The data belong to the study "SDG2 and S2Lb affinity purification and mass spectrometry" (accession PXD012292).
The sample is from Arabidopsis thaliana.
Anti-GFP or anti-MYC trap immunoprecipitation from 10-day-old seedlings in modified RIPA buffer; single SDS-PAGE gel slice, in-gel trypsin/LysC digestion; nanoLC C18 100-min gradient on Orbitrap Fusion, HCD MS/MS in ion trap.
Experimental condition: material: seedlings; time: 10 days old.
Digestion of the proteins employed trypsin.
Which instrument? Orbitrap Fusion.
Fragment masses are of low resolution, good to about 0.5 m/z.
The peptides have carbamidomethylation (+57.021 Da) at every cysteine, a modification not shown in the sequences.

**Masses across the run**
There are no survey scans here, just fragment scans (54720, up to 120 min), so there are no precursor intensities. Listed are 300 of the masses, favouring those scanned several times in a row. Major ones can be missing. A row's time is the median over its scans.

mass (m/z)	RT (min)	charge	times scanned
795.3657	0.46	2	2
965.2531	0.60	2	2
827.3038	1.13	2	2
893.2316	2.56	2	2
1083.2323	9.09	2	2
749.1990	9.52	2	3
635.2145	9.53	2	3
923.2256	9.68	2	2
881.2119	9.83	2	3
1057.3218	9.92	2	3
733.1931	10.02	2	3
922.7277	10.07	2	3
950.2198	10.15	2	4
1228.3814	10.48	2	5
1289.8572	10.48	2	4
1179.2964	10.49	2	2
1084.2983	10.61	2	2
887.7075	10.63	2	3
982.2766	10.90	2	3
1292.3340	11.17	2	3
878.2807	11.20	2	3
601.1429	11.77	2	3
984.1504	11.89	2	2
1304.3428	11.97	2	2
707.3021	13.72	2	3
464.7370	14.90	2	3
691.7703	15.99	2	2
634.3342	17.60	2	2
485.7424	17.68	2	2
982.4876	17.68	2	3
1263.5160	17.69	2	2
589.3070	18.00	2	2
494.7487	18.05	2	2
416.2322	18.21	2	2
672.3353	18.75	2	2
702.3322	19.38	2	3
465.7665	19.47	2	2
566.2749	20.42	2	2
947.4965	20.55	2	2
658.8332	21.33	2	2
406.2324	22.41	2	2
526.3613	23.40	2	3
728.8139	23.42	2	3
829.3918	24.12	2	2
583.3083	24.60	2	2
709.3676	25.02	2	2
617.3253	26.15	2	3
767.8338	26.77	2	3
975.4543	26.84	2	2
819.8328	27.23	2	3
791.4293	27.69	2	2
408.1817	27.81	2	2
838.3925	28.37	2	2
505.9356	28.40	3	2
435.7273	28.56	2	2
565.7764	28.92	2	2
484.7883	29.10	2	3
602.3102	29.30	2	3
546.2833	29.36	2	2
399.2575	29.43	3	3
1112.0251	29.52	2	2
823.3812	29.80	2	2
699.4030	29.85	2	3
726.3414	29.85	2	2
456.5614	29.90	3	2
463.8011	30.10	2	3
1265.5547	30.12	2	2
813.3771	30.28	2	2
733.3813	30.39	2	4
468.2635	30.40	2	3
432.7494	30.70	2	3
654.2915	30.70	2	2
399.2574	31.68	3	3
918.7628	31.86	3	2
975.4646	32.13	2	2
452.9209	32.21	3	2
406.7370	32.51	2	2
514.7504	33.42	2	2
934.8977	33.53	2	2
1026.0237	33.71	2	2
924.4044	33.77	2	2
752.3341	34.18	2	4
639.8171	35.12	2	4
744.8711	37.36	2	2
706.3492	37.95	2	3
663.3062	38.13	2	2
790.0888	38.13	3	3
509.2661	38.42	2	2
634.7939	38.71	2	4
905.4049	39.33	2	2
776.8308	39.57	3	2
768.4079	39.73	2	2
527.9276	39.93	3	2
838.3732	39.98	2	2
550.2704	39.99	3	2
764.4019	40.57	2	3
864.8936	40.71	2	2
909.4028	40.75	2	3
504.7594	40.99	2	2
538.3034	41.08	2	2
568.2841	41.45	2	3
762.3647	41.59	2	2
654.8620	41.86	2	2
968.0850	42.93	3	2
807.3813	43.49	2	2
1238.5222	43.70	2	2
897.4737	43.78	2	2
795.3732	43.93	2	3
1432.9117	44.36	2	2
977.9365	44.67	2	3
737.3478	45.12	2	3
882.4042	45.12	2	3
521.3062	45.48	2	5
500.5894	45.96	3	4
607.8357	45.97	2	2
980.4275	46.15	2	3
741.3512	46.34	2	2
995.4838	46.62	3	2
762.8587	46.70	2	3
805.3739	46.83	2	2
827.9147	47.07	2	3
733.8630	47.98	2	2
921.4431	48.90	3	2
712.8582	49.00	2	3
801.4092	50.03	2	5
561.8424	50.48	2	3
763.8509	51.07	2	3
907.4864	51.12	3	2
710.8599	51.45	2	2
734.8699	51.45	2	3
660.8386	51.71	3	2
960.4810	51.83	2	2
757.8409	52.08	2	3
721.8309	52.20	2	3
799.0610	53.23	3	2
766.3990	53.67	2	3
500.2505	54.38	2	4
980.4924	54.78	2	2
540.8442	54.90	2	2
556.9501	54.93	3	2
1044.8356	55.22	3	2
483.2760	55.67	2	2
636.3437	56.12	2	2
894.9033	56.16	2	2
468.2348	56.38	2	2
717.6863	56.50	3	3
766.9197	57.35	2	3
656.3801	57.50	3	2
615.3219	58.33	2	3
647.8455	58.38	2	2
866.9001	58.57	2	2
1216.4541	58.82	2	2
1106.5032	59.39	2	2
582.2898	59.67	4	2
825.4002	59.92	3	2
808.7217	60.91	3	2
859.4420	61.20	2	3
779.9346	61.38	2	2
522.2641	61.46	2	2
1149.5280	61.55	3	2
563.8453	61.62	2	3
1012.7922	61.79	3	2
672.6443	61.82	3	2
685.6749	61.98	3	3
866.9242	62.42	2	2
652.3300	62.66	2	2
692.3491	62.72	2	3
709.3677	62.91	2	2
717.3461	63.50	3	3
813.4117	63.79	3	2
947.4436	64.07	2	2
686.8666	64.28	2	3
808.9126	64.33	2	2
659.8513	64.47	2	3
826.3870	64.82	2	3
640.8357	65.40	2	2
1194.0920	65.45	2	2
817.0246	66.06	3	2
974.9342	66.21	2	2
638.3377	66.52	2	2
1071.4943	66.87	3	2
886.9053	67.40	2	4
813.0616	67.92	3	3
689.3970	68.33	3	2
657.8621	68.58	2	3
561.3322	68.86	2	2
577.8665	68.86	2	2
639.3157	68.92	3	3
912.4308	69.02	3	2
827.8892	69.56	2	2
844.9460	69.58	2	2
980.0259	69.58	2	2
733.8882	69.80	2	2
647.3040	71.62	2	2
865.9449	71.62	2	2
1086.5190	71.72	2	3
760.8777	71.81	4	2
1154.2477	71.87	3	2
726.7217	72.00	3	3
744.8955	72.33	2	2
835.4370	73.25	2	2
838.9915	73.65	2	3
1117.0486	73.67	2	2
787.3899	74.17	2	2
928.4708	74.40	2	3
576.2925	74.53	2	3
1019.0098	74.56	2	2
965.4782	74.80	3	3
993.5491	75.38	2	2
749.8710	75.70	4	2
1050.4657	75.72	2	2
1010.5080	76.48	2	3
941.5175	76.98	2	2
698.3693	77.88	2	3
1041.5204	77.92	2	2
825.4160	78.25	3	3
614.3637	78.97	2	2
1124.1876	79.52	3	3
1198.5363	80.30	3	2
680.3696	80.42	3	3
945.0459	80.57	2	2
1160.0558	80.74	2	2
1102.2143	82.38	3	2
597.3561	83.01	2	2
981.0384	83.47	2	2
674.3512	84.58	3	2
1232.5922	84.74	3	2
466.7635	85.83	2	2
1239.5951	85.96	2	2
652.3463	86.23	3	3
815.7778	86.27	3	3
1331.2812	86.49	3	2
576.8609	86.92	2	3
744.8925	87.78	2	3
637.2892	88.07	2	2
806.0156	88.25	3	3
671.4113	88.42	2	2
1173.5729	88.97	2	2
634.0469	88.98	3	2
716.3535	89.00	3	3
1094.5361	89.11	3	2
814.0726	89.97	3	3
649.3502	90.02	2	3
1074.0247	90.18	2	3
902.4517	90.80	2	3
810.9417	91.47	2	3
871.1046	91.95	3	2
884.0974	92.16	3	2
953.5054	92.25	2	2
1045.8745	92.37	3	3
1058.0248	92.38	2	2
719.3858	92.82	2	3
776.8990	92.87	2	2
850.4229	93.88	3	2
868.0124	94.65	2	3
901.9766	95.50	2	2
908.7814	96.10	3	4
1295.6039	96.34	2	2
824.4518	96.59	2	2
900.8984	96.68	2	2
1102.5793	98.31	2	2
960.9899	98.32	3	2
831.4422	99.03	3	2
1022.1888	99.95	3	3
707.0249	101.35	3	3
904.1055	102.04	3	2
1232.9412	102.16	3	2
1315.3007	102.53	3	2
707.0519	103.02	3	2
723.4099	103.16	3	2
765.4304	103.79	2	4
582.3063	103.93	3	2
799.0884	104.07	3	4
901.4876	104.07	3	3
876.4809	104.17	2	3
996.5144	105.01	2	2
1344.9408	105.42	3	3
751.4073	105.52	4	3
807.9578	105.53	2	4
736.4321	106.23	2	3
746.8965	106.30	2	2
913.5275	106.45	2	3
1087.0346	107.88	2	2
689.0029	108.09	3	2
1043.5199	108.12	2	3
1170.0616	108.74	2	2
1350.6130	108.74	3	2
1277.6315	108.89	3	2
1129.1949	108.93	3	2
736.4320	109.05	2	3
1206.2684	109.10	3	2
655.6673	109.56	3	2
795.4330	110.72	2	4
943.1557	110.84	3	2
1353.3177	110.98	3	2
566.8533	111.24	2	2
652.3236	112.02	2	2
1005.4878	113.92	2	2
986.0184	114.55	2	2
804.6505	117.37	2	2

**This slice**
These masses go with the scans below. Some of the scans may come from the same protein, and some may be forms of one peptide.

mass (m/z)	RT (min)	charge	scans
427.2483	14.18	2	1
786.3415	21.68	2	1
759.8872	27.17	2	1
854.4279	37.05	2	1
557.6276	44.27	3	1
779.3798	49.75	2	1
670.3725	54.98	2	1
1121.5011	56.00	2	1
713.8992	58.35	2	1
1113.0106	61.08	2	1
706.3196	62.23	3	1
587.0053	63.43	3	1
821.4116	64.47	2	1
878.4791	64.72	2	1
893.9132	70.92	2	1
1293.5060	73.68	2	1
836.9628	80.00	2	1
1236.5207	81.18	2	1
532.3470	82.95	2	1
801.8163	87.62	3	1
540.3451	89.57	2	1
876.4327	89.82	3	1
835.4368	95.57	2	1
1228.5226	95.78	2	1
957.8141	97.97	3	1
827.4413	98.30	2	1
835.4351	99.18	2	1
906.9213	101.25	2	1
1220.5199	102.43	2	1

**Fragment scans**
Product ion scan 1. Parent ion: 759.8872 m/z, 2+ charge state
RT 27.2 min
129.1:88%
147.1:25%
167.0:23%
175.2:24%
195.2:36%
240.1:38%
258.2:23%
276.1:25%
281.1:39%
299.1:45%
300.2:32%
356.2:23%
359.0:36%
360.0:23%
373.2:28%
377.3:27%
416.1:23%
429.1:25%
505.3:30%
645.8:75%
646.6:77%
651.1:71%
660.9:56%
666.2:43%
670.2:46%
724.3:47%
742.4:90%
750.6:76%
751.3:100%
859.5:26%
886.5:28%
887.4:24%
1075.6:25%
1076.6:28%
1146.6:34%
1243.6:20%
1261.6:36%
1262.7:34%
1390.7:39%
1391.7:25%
Candidates, best first: {"KEDASEIIQQTEK": "99%"}
From: Serine--tRNA ligase, cytoplasmic (At5g27470, Q39230)
Peak labels: {"y1-H2O": 129.1, "y1": 147.1, "b2-H2O": 240.1, "b2": 258.2, "y2": 276.1, "b3-NH3": 356.2, "b3": 373.2, "y3": 377.3, "a4": 416.1, "y4": 505.3, "precursor-H2O^2": 751.3, "y7": 859.5, "b8": 886.5, "y9": 1075.6, "y10": 1146.6, "b11": 1243.6, "y11": 1261.6, "y11 isotope": 1262.7, "y12": 1390.7, "y12 isotope": 1391.7}

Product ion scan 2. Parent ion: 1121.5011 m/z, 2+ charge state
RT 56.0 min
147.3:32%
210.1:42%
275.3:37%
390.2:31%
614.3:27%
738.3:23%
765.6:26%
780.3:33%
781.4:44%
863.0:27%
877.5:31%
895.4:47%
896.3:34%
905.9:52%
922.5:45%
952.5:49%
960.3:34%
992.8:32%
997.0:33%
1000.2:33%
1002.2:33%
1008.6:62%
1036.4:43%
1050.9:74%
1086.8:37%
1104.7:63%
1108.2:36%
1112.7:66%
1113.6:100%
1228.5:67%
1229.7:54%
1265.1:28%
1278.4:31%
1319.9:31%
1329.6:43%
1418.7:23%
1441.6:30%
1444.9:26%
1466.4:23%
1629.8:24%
Candidates, best first: {"GLASGLN(+0.98)GQNSSM(+15.99)IDGGEFDGAK": "70%", "GLASGLNGQN(+0.98)SSM(+15.99)IDGGEFDGAK": "15%"}
From: Protochlorophyllide reductase C, chloroplastic (PORC, O48741)
Peak labels, taking the likeliest candidate: {"y1": 147.3, "y3": 275.3, "y4": 390.2, "b7": 614.3, "y8": 780.3, "b9-H2O": 781.4, "y9": 895.4, "y9 isotope": 896.3, "y10": 1008.6, "y21^2": 1036.4, "precursor-H2O^2": 1112.7, "y13": 1329.6, "b15-H2O": 1444.9}

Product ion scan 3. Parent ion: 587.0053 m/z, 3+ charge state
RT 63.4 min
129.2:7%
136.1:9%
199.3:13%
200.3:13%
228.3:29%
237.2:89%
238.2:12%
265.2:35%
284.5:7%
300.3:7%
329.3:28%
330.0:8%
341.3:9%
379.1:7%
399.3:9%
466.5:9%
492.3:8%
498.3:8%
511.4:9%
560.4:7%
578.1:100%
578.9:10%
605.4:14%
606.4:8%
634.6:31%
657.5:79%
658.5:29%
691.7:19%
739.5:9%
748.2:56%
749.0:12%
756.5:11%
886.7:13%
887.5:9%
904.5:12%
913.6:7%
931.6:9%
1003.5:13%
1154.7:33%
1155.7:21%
Candidates, best first: {"TYLNLPSDVVPATLKK": "99%"}
From: Small ribosomal subunit protein eS10x (RPS10C, Q9LTF2) (or a close relative)
Peak labels: {"y1-H2O": 129.2, "Y immonium": 136.1, "a2": 237.2, "b2": 265.2, "y6^2": 329.3, "y7^2": 379.1, "b4": 492.3, "y5": 560.4, "y11^2": 578.1, "b5": 605.4, "y12^2": 634.6, "y6": 657.5, "y6 isotope": 658.5, "y13^2": 691.7, "y14^2": 748.2, "y7": 756.5, "b8": 904.5, "b9": 1003.5, "y11": 1154.7, "y11 isotope": 1155.7}

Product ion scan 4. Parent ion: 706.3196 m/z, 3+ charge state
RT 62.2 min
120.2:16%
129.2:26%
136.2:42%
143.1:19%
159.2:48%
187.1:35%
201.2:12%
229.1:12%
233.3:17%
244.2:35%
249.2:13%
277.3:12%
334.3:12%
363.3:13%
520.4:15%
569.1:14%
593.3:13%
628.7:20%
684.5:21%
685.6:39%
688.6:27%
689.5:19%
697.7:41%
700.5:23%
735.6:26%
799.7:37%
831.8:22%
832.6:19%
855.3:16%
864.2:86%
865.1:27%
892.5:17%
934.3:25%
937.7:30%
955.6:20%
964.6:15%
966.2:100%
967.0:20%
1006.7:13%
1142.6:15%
Candidates, best first: {"DAGFEEVIAEDRTDQFM(+15.99)K": "99%"}
From: Phosphoethanolamine N-methyltransferase 3 (NMT3, Q9C6B9)
Peak labels: {"F immonium": 120.2, "y1-H2O": 129.2, "a2": 159.2, "b2": 187.1, "b3": 244.2, "y2-NH3": 277.3, "a4": 363.3, "b5": 520.4, "y4": 569.1, "y9^2": 593.3, "y10^2": 628.7, "y5": 684.5, "y11^2": 685.6, "precursor-H2O^3": 700.5, "y13^2": 799.7, "y14^2": 864.2, "y15^2": 937.7, "y16^2": 966.2}

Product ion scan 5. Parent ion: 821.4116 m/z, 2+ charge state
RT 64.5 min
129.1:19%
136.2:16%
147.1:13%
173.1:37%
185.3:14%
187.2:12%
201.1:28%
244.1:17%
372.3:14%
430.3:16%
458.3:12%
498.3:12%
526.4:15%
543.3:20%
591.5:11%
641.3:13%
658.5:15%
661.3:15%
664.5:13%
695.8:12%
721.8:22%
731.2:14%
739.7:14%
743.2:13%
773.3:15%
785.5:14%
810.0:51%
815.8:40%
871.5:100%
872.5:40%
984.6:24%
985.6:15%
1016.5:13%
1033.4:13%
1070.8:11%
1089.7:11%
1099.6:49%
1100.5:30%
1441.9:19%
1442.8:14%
Candidates, best first: {"TVDNLDLPLAEGCPK": "99%"}
From: Peptide deformylase 1A, chloroplastic/mitochondrial (PDF1A, Q9FV53)
Peak labels: {"y1-H2O": 129.1, "y1": 147.1, "a2": 173.1, "b2": 201.1, "y2": 244.1, "b4": 430.3, "b5-NH3": 526.4, "b5": 543.3, "b6-NH3": 641.3, "b6": 658.5, "y6": 661.3, "y8": 871.5, "y8 isotope": 872.5, "y9": 984.6, "y9 isotope": 985.6, "y10": 1099.6, "y10 isotope": 1100.5, "y13": 1441.9, "y13 isotope": 1442.8}

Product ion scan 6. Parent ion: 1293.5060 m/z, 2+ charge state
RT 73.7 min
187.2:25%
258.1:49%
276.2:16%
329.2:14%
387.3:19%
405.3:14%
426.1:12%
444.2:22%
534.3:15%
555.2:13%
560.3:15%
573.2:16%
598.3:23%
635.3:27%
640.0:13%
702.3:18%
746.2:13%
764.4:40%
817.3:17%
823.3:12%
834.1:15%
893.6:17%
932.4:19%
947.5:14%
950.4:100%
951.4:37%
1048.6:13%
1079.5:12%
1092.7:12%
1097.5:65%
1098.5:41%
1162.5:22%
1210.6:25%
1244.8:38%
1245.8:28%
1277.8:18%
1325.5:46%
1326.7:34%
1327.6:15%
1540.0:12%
Candidates, best first: {"DAAADEEDDDDVDLFGEETEEEK": "99%"}
From: Elongation factor 1-delta 1 (At1g30230, P48006)
Peak labels: {"b2": 187.2, "b3": 258.1, "y2": 276.2, "b4": 329.2, "y3-H2O": 387.3, "y3": 405.3, "b5-H2O": 426.1, "b5": 444.2, "y4": 534.3, "b6-H2O": 555.2, "b6": 573.2, "y5": 635.3, "b7": 702.3, "y6": 764.4, "b8": 817.3, "y7": 893.6, "b9 or y8-H2O": 932.4, "y8": 950.4, "y8 isotope": 951.4, "y9-H2O": 1079.5, "y9": 1097.5, "y9 isotope": 1098.5, "b11": 1162.5, "y10": 1210.6, "y11": 1325.5, "y11 isotope": 1326.7}

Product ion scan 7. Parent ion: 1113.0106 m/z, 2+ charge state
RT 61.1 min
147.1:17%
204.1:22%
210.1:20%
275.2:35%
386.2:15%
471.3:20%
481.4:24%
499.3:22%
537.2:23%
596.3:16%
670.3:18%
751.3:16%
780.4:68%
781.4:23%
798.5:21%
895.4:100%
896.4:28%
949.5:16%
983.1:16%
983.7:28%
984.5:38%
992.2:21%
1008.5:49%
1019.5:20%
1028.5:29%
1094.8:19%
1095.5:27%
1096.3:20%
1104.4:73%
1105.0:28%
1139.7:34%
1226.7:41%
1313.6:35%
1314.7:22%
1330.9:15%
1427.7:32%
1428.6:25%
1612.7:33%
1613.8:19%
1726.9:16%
Candidates, best first: {"GLASGLNGQNSSMIDGGEFDGAK": "99%"}
From: Protochlorophyllide reductase C, chloroplastic (PORC, O48741)
Peak labels: {"y1": 147.1, "y3": 275.2, "b5": 386.2, "a6": 471.3, "b6-H2O": 481.4, "b6": 499.3, "y5": 537.2, "b7-NH3": 596.3, "b8": 670.3, "y8": 780.4, "b9": 798.5, "y9": 895.4, "y9 isotope": 896.4, "y20-H2O^2": 983.7, "y10": 1008.5, "precursor-H2O^2": 1104.4, "y11": 1139.7, "y12": 1226.7, "y13": 1313.6, "y13 isotope": 1314.7, "y14": 1427.7, "y16": 1612.7, "y16 isotope": 1613.8, "y17": 1726.9}

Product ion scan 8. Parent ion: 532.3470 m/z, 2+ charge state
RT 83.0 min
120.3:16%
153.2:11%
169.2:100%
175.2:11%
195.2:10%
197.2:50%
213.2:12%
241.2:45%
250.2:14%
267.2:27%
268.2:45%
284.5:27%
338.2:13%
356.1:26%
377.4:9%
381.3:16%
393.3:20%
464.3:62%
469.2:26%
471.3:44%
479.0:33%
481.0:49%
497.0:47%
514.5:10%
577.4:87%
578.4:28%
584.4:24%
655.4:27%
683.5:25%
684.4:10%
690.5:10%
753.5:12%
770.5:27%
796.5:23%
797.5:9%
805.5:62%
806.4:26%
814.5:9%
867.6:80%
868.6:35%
Candidates, best first: {"(+26.02)-AVALVLPNLK": "75%"}
From: Glyceraldehyde-3-phosphate dehydrogenase GAPA1, chloroplastic (GAPA1, P25856) (or a close relative), if the peptide is right
Peak labels: {"a2": 169.2, "b2": 197.2, "b3-H2O": 250.2, "b3": 268.2, "b4": 381.3, "y4": 471.3, "y5": 584.4, "y6": 683.5, "y6 isotope": 684.4, "b7": 690.5, "y7": 796.5, "y7 isotope": 797.5, "y8": 867.6, "y8 isotope": 868.6}

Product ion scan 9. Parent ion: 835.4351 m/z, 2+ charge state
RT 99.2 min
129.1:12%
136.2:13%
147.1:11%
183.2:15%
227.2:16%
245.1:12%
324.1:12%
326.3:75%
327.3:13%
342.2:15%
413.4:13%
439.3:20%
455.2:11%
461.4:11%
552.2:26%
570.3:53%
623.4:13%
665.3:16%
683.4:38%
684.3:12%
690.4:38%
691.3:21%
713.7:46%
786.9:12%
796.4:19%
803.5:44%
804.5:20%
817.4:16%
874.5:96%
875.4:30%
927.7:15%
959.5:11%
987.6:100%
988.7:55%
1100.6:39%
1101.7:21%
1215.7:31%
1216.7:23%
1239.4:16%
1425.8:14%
Candidates, best first: {"(+42.01)-DSPLDIIAINDTGGVK": "80%"}
From: Glyceraldehyde-3-phosphate dehydrogenase GAPA1, chloroplastic (GAPA1, P25856), if the peptide is right
Peak labels: {"y1-H2O": 129.1, "y1": 147.1, "b2-H2O": 227.2, "b2": 245.1, "b3-H2O": 324.1, "b3": 342.2, "b4": 455.2, "y5": 461.4, "b5-H2O": 552.2, "b5": 570.3, "b6-H2O": 665.3, "b6": 683.4, "b6 isotope": 684.3, "y7": 690.4, "y7 isotope": 691.3, "y14^2": 713.7, "b7": 796.4, "y8": 803.5, "y8 isotope": 804.5, "y9": 874.5, "y9 isotope": 875.4, "y10": 987.6, "y10 isotope": 988.7, "y11": 1100.6, "y11 isotope": 1101.7, "y12": 1215.7, "y12 isotope": 1216.7, "y14": 1425.8}

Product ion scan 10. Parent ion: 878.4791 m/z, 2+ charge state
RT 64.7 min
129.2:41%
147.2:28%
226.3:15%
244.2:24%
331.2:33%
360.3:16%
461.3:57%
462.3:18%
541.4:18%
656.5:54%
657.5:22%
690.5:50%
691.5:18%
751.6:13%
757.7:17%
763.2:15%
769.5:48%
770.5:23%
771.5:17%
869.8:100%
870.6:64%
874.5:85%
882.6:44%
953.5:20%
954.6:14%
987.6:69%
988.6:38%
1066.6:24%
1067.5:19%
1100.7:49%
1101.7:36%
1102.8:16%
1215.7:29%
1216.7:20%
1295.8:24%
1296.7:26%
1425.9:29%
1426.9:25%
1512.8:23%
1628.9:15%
Candidates, best first: {"KDSPLDIIAINDTGGVK": "99%"}
From: Glyceraldehyde-3-phosphate dehydrogenase GAPA1, chloroplastic (GAPA1, P25856)
Peak labels: {"y1-H2O": 129.2, "y1": 147.2, "b2-H2O": 226.3, "b2": 244.2, "b3": 331.2, "y4": 360.3, "y5": 461.3, "y5 isotope": 462.3, "b5": 541.4, "b6": 656.5, "b6 isotope": 657.5, "y7": 690.5, "y7 isotope": 691.5, "b7-H2O": 751.6, "b7": 769.5, "b7 isotope": 770.5, "precursor-H2O^2": 869.8, "y9": 874.5, "b8": 882.6, "b9": 953.5, "b9 isotope": 954.6, "y10": 987.6, "y10 isotope": 988.6, "b10": 1066.6, "b10 isotope": 1067.5, "y11": 1100.7, "y11 isotope": 1101.7, "y12": 1215.7, "y12 isotope": 1216.7, "b12": 1295.8, "y14": 1425.9, "y14 isotope": 1426.9, "y15": 1512.8}

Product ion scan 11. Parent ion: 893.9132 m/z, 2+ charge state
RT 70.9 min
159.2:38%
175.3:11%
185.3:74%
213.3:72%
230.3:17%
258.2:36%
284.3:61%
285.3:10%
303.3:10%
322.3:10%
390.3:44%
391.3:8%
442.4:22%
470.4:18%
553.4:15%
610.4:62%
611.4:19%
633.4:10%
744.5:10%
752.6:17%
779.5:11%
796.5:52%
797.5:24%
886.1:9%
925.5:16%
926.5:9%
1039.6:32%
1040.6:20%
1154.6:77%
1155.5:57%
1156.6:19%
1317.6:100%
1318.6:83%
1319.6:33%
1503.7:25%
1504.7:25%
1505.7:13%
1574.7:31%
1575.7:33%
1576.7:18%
Candidates, best first: {"VIAWYDNEWGYSQR": "99%"}
From: Glyceraldehyde-3-phosphate dehydrogenase GAPA1, chloroplastic (GAPA1, P25856) (or a close relative)
Peak labels: {"W immonium": 159.2, "y1": 175.3, "a2": 185.3, "b2": 213.3, "b3": 284.3, "y2": 303.3, "y3": 390.3, "y3 isotope": 391.3, "a4": 442.4, "b4": 470.4, "y4": 553.4, "y5": 610.4, "y5 isotope": 611.4, "b5": 633.4, "y11^2": 752.6, "y6": 796.5, "y6 isotope": 797.5, "y7": 925.5, "y7 isotope": 926.5, "y8": 1039.6, "y8 isotope": 1040.6, "y9": 1154.6, "y9 isotope": 1155.5, "y10": 1317.6, "y10 isotope": 1318.6, "y11": 1503.7, "y11 isotope": 1504.7, "y12": 1574.7, "y12 isotope": 1575.7}

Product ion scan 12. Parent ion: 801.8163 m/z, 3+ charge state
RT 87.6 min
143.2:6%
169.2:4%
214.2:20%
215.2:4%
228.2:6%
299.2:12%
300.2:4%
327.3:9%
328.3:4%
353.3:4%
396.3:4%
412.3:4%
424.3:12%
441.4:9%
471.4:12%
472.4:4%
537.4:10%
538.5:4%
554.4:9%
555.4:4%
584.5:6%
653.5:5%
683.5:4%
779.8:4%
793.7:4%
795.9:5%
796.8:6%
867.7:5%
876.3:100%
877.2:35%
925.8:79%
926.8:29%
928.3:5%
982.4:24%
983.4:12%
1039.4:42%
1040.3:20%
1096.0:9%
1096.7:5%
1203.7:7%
Candidates, best first: {"AAALNIVPTSTGAAKAVALVLPNLK": "99%"}
From: Glyceraldehyde-3-phosphate dehydrogenase GAPA1, chloroplastic (GAPA1, P25856) (or a close relative)
Peak labels: {"b2": 143.2, "b3": 214.2, "a4": 299.2, "b4": 327.3, "b5-NH3": 424.3, "b5": 441.4, "y4": 471.4, "y4 isotope": 472.4, "b6-NH3": 537.4, "b6-NH3 isotope": 538.5, "b6": 554.4, "b6 isotope": 555.4, "b7": 653.5, "y6": 683.5, "y8": 867.7, "y18^2": 876.3, "y19^2": 925.8, "y20^2": 982.4, "y21^2": 1039.4, "y22^2": 1096.0, "b12": 1096.7}

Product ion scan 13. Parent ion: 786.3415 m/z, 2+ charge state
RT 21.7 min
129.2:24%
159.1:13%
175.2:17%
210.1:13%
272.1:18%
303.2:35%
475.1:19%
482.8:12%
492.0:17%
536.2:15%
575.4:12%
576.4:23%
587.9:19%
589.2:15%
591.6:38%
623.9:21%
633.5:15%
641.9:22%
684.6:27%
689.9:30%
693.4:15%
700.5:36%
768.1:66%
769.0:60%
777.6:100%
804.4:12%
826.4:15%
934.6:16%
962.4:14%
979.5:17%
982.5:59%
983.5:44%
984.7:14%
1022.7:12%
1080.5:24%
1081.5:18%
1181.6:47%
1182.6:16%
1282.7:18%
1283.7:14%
Candidates, best first: {"GTMTTTH(+15.99)SYTGDQR": "90%"}
From: Glyceraldehyde-3-phosphate dehydrogenase GAPA1, chloroplastic (GAPA1, P25856) (or a close relative)
Peak labels: {"b2": 159.1, "y1": 175.2, "b3-H2O": 272.1, "y2": 303.2, "y4": 475.1, "b6-H2O": 575.4, "y5": 576.4, "y10^2": 591.6, "y11^2": 641.9, "precursor-H2O^2": 777.6, "y7": 826.4, "y8-NH3": 962.4, "y8": 979.5, "y9": 1080.5, "y9 isotope": 1081.5, "y10": 1181.6, "y10 isotope": 1182.6, "y11": 1282.7, "y11 isotope": 1283.7}

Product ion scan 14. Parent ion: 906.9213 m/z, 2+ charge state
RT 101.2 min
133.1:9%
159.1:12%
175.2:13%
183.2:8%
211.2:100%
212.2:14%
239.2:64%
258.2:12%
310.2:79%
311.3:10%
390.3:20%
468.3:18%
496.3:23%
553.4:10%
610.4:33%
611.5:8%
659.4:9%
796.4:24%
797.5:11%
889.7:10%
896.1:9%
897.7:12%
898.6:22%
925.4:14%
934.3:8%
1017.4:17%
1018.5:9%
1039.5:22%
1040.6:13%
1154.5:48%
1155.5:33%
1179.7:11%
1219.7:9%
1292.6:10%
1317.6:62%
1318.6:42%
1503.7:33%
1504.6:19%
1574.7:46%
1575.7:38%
Against scan 11, this peptide measures about 26.02 Da heavier. Shared peaks include that scan's y5, y6, y7, y8, y9, y10, y11 and y12. Shifted by that mass: that scan's b2 to 239.2, b3 to 310.2, b4 to 496.3, b5 to 659.4.
Candidates, best first: {"(+26.02)-VIAWYDNEWGYSQR": "85%"}
From: Glyceraldehyde-3-phosphate dehydrogenase GAPA1, chloroplastic (GAPA1, P25856) (or a close relative)
Peak labels: {"W immonium": 159.1, "y1": 175.2, "a2": 211.2, "b2": 239.2, "b3": 310.2, "y3": 390.3, "a4": 468.3, "b4": 496.3, "y4": 553.4, "y5": 610.4, "y5 isotope": 611.5, "b5": 659.4, "y6": 796.4, "y6 isotope": 797.5, "y7": 925.4, "b8": 1017.4, "b8 isotope": 1018.5, "y8": 1039.5, "y8 isotope": 1040.6, "y9": 1154.5, "y9 isotope": 1155.5, "y10": 1317.6, "y10 isotope": 1318.6, "y11": 1503.7, "y11 isotope": 1504.6, "y12": 1574.7, "y12 isotope": 1575.7}

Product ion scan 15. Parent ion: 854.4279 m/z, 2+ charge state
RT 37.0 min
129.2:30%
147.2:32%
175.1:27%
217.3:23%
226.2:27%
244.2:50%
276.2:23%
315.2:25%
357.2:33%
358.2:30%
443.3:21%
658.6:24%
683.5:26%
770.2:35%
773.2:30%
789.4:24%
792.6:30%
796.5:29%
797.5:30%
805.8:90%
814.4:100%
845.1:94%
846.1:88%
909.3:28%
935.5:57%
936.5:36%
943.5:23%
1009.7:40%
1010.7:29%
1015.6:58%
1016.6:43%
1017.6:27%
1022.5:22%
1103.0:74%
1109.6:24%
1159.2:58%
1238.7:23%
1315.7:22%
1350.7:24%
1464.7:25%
Candidates, best first: {"NNQLEVEHCLINPK": "99%"}
From: N-acyl-aliphatic-L-amino acid amidohydrolase (F20D10.340, Q9SZM2)
Peak labels: {"y1-H2O": 129.2, "y1": 147.2, "y2-H2O": 226.2, "y2": 244.2, "b3": 357.2, "y3": 358.2, "y13^2": 797.5, "precursor-H2O^2": 845.1, "y9": 1109.6, "y10": 1238.7, "b11": 1350.7, "b12": 1464.7}

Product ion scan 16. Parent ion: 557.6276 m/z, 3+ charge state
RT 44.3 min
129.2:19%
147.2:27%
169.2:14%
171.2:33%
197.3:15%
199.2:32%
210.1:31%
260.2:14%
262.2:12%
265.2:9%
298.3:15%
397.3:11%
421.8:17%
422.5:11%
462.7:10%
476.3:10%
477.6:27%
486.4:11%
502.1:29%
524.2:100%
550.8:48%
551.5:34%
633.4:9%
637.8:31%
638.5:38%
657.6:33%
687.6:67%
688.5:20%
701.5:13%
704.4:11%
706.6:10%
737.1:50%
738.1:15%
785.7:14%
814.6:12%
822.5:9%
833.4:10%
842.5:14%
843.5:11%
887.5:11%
Candidates, best first: {"TPVVMGDEPDKEILK": "99%"}
From: T-complex protein 1 subunit zeta 1 (CCT6A, Q9M888)
Peak labels: {"y1-H2O": 129.2, "y1": 147.2, "a2": 171.2, "b2": 199.2, "y2": 260.2, "b3": 298.3, "b4": 397.3, "y7^2": 421.8, "y8^2": 486.4, "y14^3": 524.2, "y11^2": 637.8, "y12^2": 687.6, "b13^2": 706.6, "y13^2": 737.1, "y14^2": 785.7, "y7": 842.5}

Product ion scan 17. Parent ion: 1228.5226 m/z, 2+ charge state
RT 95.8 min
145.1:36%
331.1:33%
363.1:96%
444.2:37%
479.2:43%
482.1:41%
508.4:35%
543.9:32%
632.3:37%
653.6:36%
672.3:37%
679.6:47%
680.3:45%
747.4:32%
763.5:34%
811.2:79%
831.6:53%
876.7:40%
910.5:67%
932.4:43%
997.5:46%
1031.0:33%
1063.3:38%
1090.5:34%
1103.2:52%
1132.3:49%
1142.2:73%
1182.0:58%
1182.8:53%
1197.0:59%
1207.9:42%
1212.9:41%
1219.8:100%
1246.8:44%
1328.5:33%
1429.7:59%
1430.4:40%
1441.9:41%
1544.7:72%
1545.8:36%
Candidates, best first: {"CSDFSTTIDSSLTMVMGDDM(+15.99)VK": "90%"}
From: Glyceraldehyde-3-phosphate dehydrogenase GAPA1, chloroplastic (GAPA1, P25856)
Peak labels: {"b3": 363.1, "y4": 508.4, "y12^2": 672.3, "y7": 811.2, "y8": 910.5, "precursor-H2O^2": 1219.8, "y13": 1429.7, "y14": 1544.7, "y14 isotope": 1545.8}

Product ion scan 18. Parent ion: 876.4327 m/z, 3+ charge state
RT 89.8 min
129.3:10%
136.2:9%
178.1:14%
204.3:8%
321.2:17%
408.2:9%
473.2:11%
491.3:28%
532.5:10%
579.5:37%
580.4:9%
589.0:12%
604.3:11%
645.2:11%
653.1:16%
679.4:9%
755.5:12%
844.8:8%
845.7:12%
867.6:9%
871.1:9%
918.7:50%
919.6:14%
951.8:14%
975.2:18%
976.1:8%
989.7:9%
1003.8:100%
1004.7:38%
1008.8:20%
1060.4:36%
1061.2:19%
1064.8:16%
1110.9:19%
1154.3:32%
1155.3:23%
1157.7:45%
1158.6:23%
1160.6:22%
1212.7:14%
Candidates, best first: {"(+42.01)-YDSTLGIFDADVKPSGETAISVDGK": "80%"}
From: Glyceraldehyde-3-phosphate dehydrogenase GAPA1, chloroplastic (GAPA1, P25856), if the peptide is right
Peak labels: {"y1-H2O": 129.3, "Y immonium": 136.2, "a1": 178.1, "y2": 204.3, "b2": 321.2, "b3": 408.2, "b4-H2O": 491.3, "y11^2": 532.5, "b5-H2O": 604.3, "y13^2": 645.2, "b6": 679.4, "y17^2": 844.8, "y18^2": 918.7, "y19^2": 975.2, "y20^2": 1003.8, "y21^2": 1060.4, "y22^2": 1110.9, "y23^2": 1154.3, "y12": 1160.6, "b23^2 or a11": 1212.7}

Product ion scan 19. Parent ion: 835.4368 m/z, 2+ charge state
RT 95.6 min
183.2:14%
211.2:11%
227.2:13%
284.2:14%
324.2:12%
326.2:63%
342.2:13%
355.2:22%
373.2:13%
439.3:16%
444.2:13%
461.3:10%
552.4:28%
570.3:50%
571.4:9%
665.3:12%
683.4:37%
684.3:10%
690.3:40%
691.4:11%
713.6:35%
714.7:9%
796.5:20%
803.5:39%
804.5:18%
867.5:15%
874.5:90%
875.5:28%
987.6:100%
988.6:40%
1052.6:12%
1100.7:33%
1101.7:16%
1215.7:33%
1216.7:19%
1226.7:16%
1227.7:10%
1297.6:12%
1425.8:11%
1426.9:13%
Against scan 10, this peptide measures about 86.08 Da lighter. Recurring here: scan 10's y5, y7, y9, y10, y11, y12 and y14. Moved by the same mass: scan 10's b6 to 570.3 (b5 here), b7 to 683.4 (b6 here), b8 to 796.5 (b7 here), b9 to 867.5 (b8 here).
Candidates, best first: {"(+42.01)-DSPLDIIAINDTGGVK": "85%"}
From: Glyceraldehyde-3-phosphate dehydrogenase GAPA1, chloroplastic (GAPA1, P25856)
Peak labels: {"b2-H2O": 227.2, "b3-H2O": 324.2, "b3": 342.2, "y5-NH3": 444.2, "y5": 461.3, "b5-H2O": 552.4, "b5": 570.3, "b5 isotope": 571.4, "b6-H2O": 665.3, "b6": 683.4, "b6 isotope": 684.3, "y7": 690.3, "y7 isotope": 691.4, "y14^2": 713.6, "b7": 796.5, "y8": 803.5, "y8 isotope": 804.5, "b8": 867.5, "y9": 874.5, "y9 isotope": 875.5, "y10": 987.6, "y10 isotope": 988.6, "y11": 1100.7, "y11 isotope": 1101.7, "y12": 1215.7, "y12 isotope": 1216.7, "y14": 1425.8}

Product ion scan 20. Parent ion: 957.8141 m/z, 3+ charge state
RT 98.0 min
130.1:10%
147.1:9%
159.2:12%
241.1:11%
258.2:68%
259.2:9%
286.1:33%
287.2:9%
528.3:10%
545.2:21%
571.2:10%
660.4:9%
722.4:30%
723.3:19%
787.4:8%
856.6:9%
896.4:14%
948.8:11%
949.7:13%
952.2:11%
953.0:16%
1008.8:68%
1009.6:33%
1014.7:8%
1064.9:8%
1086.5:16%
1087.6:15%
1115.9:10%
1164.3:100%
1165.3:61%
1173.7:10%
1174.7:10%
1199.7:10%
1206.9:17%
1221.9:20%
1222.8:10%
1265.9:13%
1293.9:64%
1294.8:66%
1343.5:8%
Candidates, best first: {"WVGSDPTLPAFLLNSHTDVVPFEDSK": "90%"}
From: N-acyl-aliphatic-L-amino acid amidohydrolase (F20D10.340, Q9SZM2)
Peak labels: {"y1-NH3": 130.1, "y1": 147.1, "W immonium": 159.2, "a2": 258.2, "b2": 286.1, "b5": 545.2, "y6": 722.4, "b8": 856.6, "precursor-H2O^3": 952.2, "y18^2": 1008.8, "y19^2": 1064.9, "y20^2": 1115.9, "y21^2": 1164.3, "y22^2": 1221.9, "y24^2": 1293.9, "y25^2 or y12-NH3": 1343.5}

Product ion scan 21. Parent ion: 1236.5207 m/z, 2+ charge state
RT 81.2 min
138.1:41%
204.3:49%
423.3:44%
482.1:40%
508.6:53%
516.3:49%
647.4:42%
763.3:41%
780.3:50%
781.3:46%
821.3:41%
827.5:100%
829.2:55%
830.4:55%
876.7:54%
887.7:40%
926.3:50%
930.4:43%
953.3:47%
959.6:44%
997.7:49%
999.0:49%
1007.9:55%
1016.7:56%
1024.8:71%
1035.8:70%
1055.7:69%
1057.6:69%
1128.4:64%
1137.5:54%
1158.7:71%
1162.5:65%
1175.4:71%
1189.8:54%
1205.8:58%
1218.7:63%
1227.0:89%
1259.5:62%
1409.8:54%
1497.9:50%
Compared with scan 17, this peptide measures about 16.00 Da heavier. Recurring here: scan 17's y4. Shifted by that mass: that scan's y7 to 827.5, y8 to 926.3.
Candidates, best first: {"CSDFSTTIDSSLTMVM(+15.99)GDDM(+15.99)VK": "90%"}
From: Glyceraldehyde-3-phosphate dehydrogenase GAPA1, chloroplastic (GAPA1, P25856)
Peak labels: {"y4": 508.6, "y7": 827.5, "y8": 926.3, "y19^2": 1055.7, "y9": 1057.6, "y10": 1158.7}

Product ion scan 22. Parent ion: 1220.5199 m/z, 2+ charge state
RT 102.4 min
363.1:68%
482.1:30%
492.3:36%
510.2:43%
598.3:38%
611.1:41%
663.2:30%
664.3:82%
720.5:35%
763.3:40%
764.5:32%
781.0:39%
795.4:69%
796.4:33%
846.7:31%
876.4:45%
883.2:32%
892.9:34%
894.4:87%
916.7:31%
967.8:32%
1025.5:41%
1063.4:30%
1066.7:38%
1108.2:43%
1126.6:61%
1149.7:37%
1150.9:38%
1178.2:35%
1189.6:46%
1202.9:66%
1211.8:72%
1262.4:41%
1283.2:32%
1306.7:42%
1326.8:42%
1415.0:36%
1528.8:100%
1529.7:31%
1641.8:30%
Relative to scan 17, this peptide measures about 16.01 Da lighter. The peaks in common include that scan's b3. Moved by the same mass: that scan's y4 to 492.3, y7 to 795.4, y8 to 894.4, y14 to 1528.8.
Candidates, best first: {"CSDFSTTIDSSLTMVMGDDMVK": "99%"}
From: Glyceraldehyde-3-phosphate dehydrogenase GAPA1, chloroplastic (GAPA1, P25856)
Peak labels: {"b3": 363.1, "a4": 482.1, "y4": 492.3, "b4": 510.2, "y6": 664.3, "y7": 795.4, "y7 isotope": 796.4, "y8": 894.4, "y9": 1025.5, "y10": 1126.6, "precursor-H2O^2": 1211.8, "y12": 1326.8, "y14": 1528.8, "y14 isotope": 1529.7, "y15": 1641.8}

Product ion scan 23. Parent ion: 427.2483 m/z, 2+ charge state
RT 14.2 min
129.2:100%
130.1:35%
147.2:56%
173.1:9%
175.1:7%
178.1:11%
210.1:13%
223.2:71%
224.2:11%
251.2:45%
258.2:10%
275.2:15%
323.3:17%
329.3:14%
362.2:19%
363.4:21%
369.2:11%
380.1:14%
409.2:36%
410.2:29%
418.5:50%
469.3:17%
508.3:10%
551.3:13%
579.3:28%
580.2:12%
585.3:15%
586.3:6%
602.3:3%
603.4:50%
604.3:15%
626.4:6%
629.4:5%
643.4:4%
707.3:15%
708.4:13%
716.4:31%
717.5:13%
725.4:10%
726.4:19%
Candidates, best first: {"HIEAGAKK": "99%"}
From: Glyceraldehyde-3-phosphate dehydrogenase GAPA1, chloroplastic (GAPA1, P25856)
Peak labels: {"y1-H2O": 129.2, "y1": 147.2, "a2": 223.2, "b2": 251.2, "y2-NH3": 258.2, "y2": 275.2, "y3-NH3": 329.3, "b3-H2O": 362.2, "b3": 380.1, "precursor-H2O^2": 418.5, "b5": 508.3, "a6": 551.3, "b6": 579.3, "b6 isotope": 580.2, "y6": 603.4, "y6 isotope": 604.3, "b7": 707.3, "y7": 716.4, "y7 isotope": 717.5}

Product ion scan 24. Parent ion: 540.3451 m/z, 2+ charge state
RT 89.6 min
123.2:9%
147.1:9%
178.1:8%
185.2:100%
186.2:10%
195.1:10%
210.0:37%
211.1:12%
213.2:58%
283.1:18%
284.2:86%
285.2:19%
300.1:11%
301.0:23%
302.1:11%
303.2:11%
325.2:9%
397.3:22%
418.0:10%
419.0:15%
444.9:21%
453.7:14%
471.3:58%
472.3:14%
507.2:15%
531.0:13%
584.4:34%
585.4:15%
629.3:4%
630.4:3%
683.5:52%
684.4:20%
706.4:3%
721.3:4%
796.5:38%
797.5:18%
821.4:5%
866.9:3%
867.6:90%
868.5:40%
Relative to scan 12, this peptide measures about 1323.75 Da lighter. Shared peaks include scan 12's y4, y6 and y8.
Candidates, best first: {"(+42.01)-AVALVLPNLK": "85%"}
From: Glyceraldehyde-3-phosphate dehydrogenase GAPA1, chloroplastic (GAPA1, P25856) (or a close relative)
Peak labels: {"y1": 147.1, "a2": 185.2, "b2-H2O": 195.1, "b2": 213.2, "b3": 284.2, "b4": 397.3, "y4": 471.3, "y4 isotope": 472.3, "y5": 584.4, "y5 isotope": 585.4, "y6": 683.5, "y6 isotope": 684.4, "b7": 706.4, "y7": 796.5, "y7 isotope": 797.5, "y8": 867.6, "y8 isotope": 868.5}

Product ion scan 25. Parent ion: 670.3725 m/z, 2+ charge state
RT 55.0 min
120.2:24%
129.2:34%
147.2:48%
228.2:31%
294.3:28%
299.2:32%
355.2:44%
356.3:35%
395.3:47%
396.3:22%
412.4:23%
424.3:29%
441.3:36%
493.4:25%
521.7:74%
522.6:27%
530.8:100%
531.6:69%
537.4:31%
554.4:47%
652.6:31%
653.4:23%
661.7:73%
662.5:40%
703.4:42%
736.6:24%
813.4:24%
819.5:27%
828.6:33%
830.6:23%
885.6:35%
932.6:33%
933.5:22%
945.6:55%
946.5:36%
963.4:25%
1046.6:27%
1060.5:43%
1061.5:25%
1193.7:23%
Candidates, best first: {"RATLQFLDTFK": "99%"}
From: T-complex protein 1 subunit zeta 1 (CCT6A, Q9M888)
Peak labels: {"F immonium": 120.2, "a1": 129.2, "y1": 147.2, "b2": 228.2, "y2": 294.3, "y3": 395.3, "b4-H2O": 424.3, "y4-NH3": 493.4, "precursor-H2O^2": 661.7, "b7": 830.6, "b8": 945.6, "b8 isotope": 946.5, "b9": 1046.6, "b10": 1193.7}

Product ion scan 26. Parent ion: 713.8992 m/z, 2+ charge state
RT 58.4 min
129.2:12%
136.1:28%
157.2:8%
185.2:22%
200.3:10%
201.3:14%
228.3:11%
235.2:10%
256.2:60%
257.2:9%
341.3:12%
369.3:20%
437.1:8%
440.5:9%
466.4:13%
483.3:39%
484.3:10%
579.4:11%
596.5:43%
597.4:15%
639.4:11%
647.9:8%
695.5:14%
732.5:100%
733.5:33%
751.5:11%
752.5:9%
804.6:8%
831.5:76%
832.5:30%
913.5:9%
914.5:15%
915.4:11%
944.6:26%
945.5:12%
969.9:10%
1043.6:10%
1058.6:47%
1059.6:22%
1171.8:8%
Candidates, best first: {"(+42.01)-AAALNIVPTSTGAAK": "35%"}
From: Glyceraldehyde-3-phosphate dehydrogenase GAPA1, chloroplastic (GAPA1, P25856) (or a close relative), if the peptide is right
Peak labels: {"y1-H2O": 129.2, "a2": 157.2, "b2": 185.2, "y2-H2O": 200.3, "a3": 228.3, "b3": 256.2, "a4": 341.3, "b4": 369.3, "b5-NH3": 466.4, "b5": 483.3, "b5 isotope": 484.3, "b6-NH3": 579.4, "b6": 596.5, "b6 isotope": 597.4, "b7": 695.5, "y8": 732.5, "y8 isotope": 733.5, "y9": 831.5, "y9 isotope": 832.5, "y10": 944.6, "y10 isotope": 945.5, "y11": 1058.6, "y11 isotope": 1059.6, "y12": 1171.8}

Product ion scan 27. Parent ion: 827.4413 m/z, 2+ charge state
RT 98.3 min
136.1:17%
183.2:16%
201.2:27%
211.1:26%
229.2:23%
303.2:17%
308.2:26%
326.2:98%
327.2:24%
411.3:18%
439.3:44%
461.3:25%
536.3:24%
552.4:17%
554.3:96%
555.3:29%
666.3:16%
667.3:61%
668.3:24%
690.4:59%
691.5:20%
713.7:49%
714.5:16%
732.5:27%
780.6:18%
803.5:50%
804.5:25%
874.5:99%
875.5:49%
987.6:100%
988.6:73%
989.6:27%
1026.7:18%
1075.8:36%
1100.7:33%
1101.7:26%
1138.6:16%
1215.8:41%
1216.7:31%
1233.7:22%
Compared with scan 19, this peptide measures about 15.99 Da lighter. Shared peaks include scan 19's y5, y7, y8, y9, y10, y11, y12 and y14^2. Shifted by that mass: scan 19's b3 to 326.2, b5 to 554.3, b6 to 667.3, b7 to 780.6.
Candidates, best first: {"(+26.02)-DSPLDIIAINDTGGVK": "90%"}
From: Glyceraldehyde-3-phosphate dehydrogenase GAPA1, chloroplastic (GAPA1, P25856)
Peak labels: {"a2": 201.2, "b2-H2O": 211.1, "b2": 229.2, "y3": 303.2, "b3-H2O": 308.2, "b3": 326.2, "a4": 411.3, "b4": 439.3, "y5": 461.3, "b5-H2O": 536.3, "b5": 554.3, "b5 isotope": 555.3, "b6": 667.3, "b6 isotope": 668.3, "y7": 690.4, "y7 isotope": 691.5, "y14^2": 713.7, "b7": 780.6, "y8": 803.5, "y8 isotope": 804.5, "y9": 874.5, "y9 isotope": 875.5, "y10": 987.6, "y10 isotope": 988.6, "y11": 1100.7, "y11 isotope": 1101.7, "y12": 1215.8, "y12 isotope": 1216.7}

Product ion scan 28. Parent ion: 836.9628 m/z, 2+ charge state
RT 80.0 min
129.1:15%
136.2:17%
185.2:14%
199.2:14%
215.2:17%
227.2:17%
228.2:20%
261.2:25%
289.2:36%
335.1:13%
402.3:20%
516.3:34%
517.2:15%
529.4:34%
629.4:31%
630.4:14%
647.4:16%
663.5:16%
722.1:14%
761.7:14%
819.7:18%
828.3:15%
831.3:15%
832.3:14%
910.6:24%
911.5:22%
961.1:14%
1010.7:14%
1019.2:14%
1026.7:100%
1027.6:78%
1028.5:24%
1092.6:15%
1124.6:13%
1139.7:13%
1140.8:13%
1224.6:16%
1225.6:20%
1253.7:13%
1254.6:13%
Candidates, best first: no peptide assigned

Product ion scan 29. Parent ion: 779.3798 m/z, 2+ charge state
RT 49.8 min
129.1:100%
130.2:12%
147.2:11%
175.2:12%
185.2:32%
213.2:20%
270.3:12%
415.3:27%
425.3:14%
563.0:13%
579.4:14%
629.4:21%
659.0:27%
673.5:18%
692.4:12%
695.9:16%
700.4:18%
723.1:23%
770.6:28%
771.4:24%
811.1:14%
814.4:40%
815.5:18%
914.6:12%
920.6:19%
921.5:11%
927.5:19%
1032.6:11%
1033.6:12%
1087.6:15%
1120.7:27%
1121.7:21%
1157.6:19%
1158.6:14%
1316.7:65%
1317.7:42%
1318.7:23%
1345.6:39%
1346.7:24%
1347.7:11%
Candidates, best first: {"VLGGGSCINAGFYSR": "99%"}
From: Protein HOTHEAD (HTH, Q9S746)
Peak labels: {"y1": 175.2, "a2": 185.2, "b2": 213.2, "b3": 270.3, "y3": 425.3, "y5": 629.4, "y13^2": 673.5, "y6": 700.4, "precursor-H2O^2": 770.6, "y7": 814.4, "y7 isotope": 815.5, "y8": 927.5, "y9": 1087.6, "y10-NH3": 1157.6, "y10-NH3 isotope": 1158.6, "y13": 1345.6, "y13 isotope": 1346.7}

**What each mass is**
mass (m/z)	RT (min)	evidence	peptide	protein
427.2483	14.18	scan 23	HIEAGAKK	GAPA1
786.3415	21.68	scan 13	GTMTTTH(+15.99)SYTGDQR	GAPA1 (or a close relative)
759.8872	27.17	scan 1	KEDASEIIQQTEK	At5g27470
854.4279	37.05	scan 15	NNQLEVEHCLINPK	F20D10.340
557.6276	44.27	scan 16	TPVVMGDEPDKEILK	CCT6A
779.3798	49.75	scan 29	VLGGGSCINAGFYSR	HTH
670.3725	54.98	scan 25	RATLQFLDTFK	CCT6A
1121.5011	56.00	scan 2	GLASGLN(+0.98)GQNSSM(+15.99)IDGGEFDGAK (site uncertain)	PORC
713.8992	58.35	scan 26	(+42.01)-AAALNIVPTSTGAAK (only a guess)	GAPA1 (or a close relative), if the peptide is right
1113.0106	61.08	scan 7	GLASGLNGQNSSMIDGGEFDGAK	PORC
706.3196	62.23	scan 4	DAGFEEVIAEDRTDQFM(+15.99)K	NMT3
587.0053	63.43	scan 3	TYLNLPSDVVPATLKK	RPS10C (or a close relative)
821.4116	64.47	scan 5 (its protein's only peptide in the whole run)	TVDNLDLPLAEGCPK	PDF1A (rests on one peptide)
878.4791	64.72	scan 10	KDSPLDIIAINDTGGVK	GAPA1
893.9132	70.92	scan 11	VIAWYDNEWGYSQR	GAPA1 (or a close relative)
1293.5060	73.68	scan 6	DAAADEEDDDDVDLFGEETEEEK	At1g30230
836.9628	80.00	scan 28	unknown	-
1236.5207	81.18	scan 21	CSDFSTTIDSSLTMVM(+15.99)GDDM(+15.99)VK	GAPA1
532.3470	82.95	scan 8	(+26.02)-AVALVLPNLK (uncertain)	GAPA1 (or a close relative), if the peptide is right
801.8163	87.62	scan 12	AAALNIVPTSTGAAKAVALVLPNLK	GAPA1 (or a close relative)
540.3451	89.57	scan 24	(+42.01)-AVALVLPNLK	GAPA1 (or a close relative)
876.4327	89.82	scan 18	(+42.01)-YDSTLGIFDADVKPSGETAISVDGK (uncertain)	GAPA1, if the peptide is right
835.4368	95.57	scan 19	(+42.01)-DSPLDIIAINDTGGVK	GAPA1
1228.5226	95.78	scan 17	CSDFSTTIDSSLTMVMGDDM(+15.99)VK	GAPA1
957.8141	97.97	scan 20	WVGSDPTLPAFLLNSHTDVVPFEDSK	F20D10.340
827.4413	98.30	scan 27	(+26.02)-DSPLDIIAINDTGGVK	GAPA1
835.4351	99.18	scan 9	(+42.01)-DSPLDIIAINDTGGVK (uncertain)	GAPA1, if the peptide is right
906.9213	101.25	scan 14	(+26.02)-VIAWYDNEWGYSQR	GAPA1 (or a close relative)
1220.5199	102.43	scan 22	CSDFSTTIDSSLTMVMGDDMVK	GAPA1

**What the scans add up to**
- Scans 10, 11, 12, 13, 14, 17, 19, 21, 22, 23, 24 and 27: 8 peptides of Glyceraldehyde-3-phosphate dehydrogenase GAPA1, chloroplastic (GAPA1, P25856). These scans cover residues 84-100, 171-178, 234-247, 261-285 and 348-383 of its 396 residues. 4 of the peptides could also come from a close relative. Scans 8, 9, 18 and 26 may belong here too.
- Scans 15 and 20: 2 peptides of N-acyl-aliphatic-L-amino acid amidohydrolase (F20D10.340, Q9SZM2). These scans cover residues 77-102 and 568-581 of its 753 residues.
- Scans 16 and 25: 2 peptides of T-complex protein 1 subunit zeta 1 (CCT6A, Q9M888). These scans cover residues 127-152 of its 535 residues.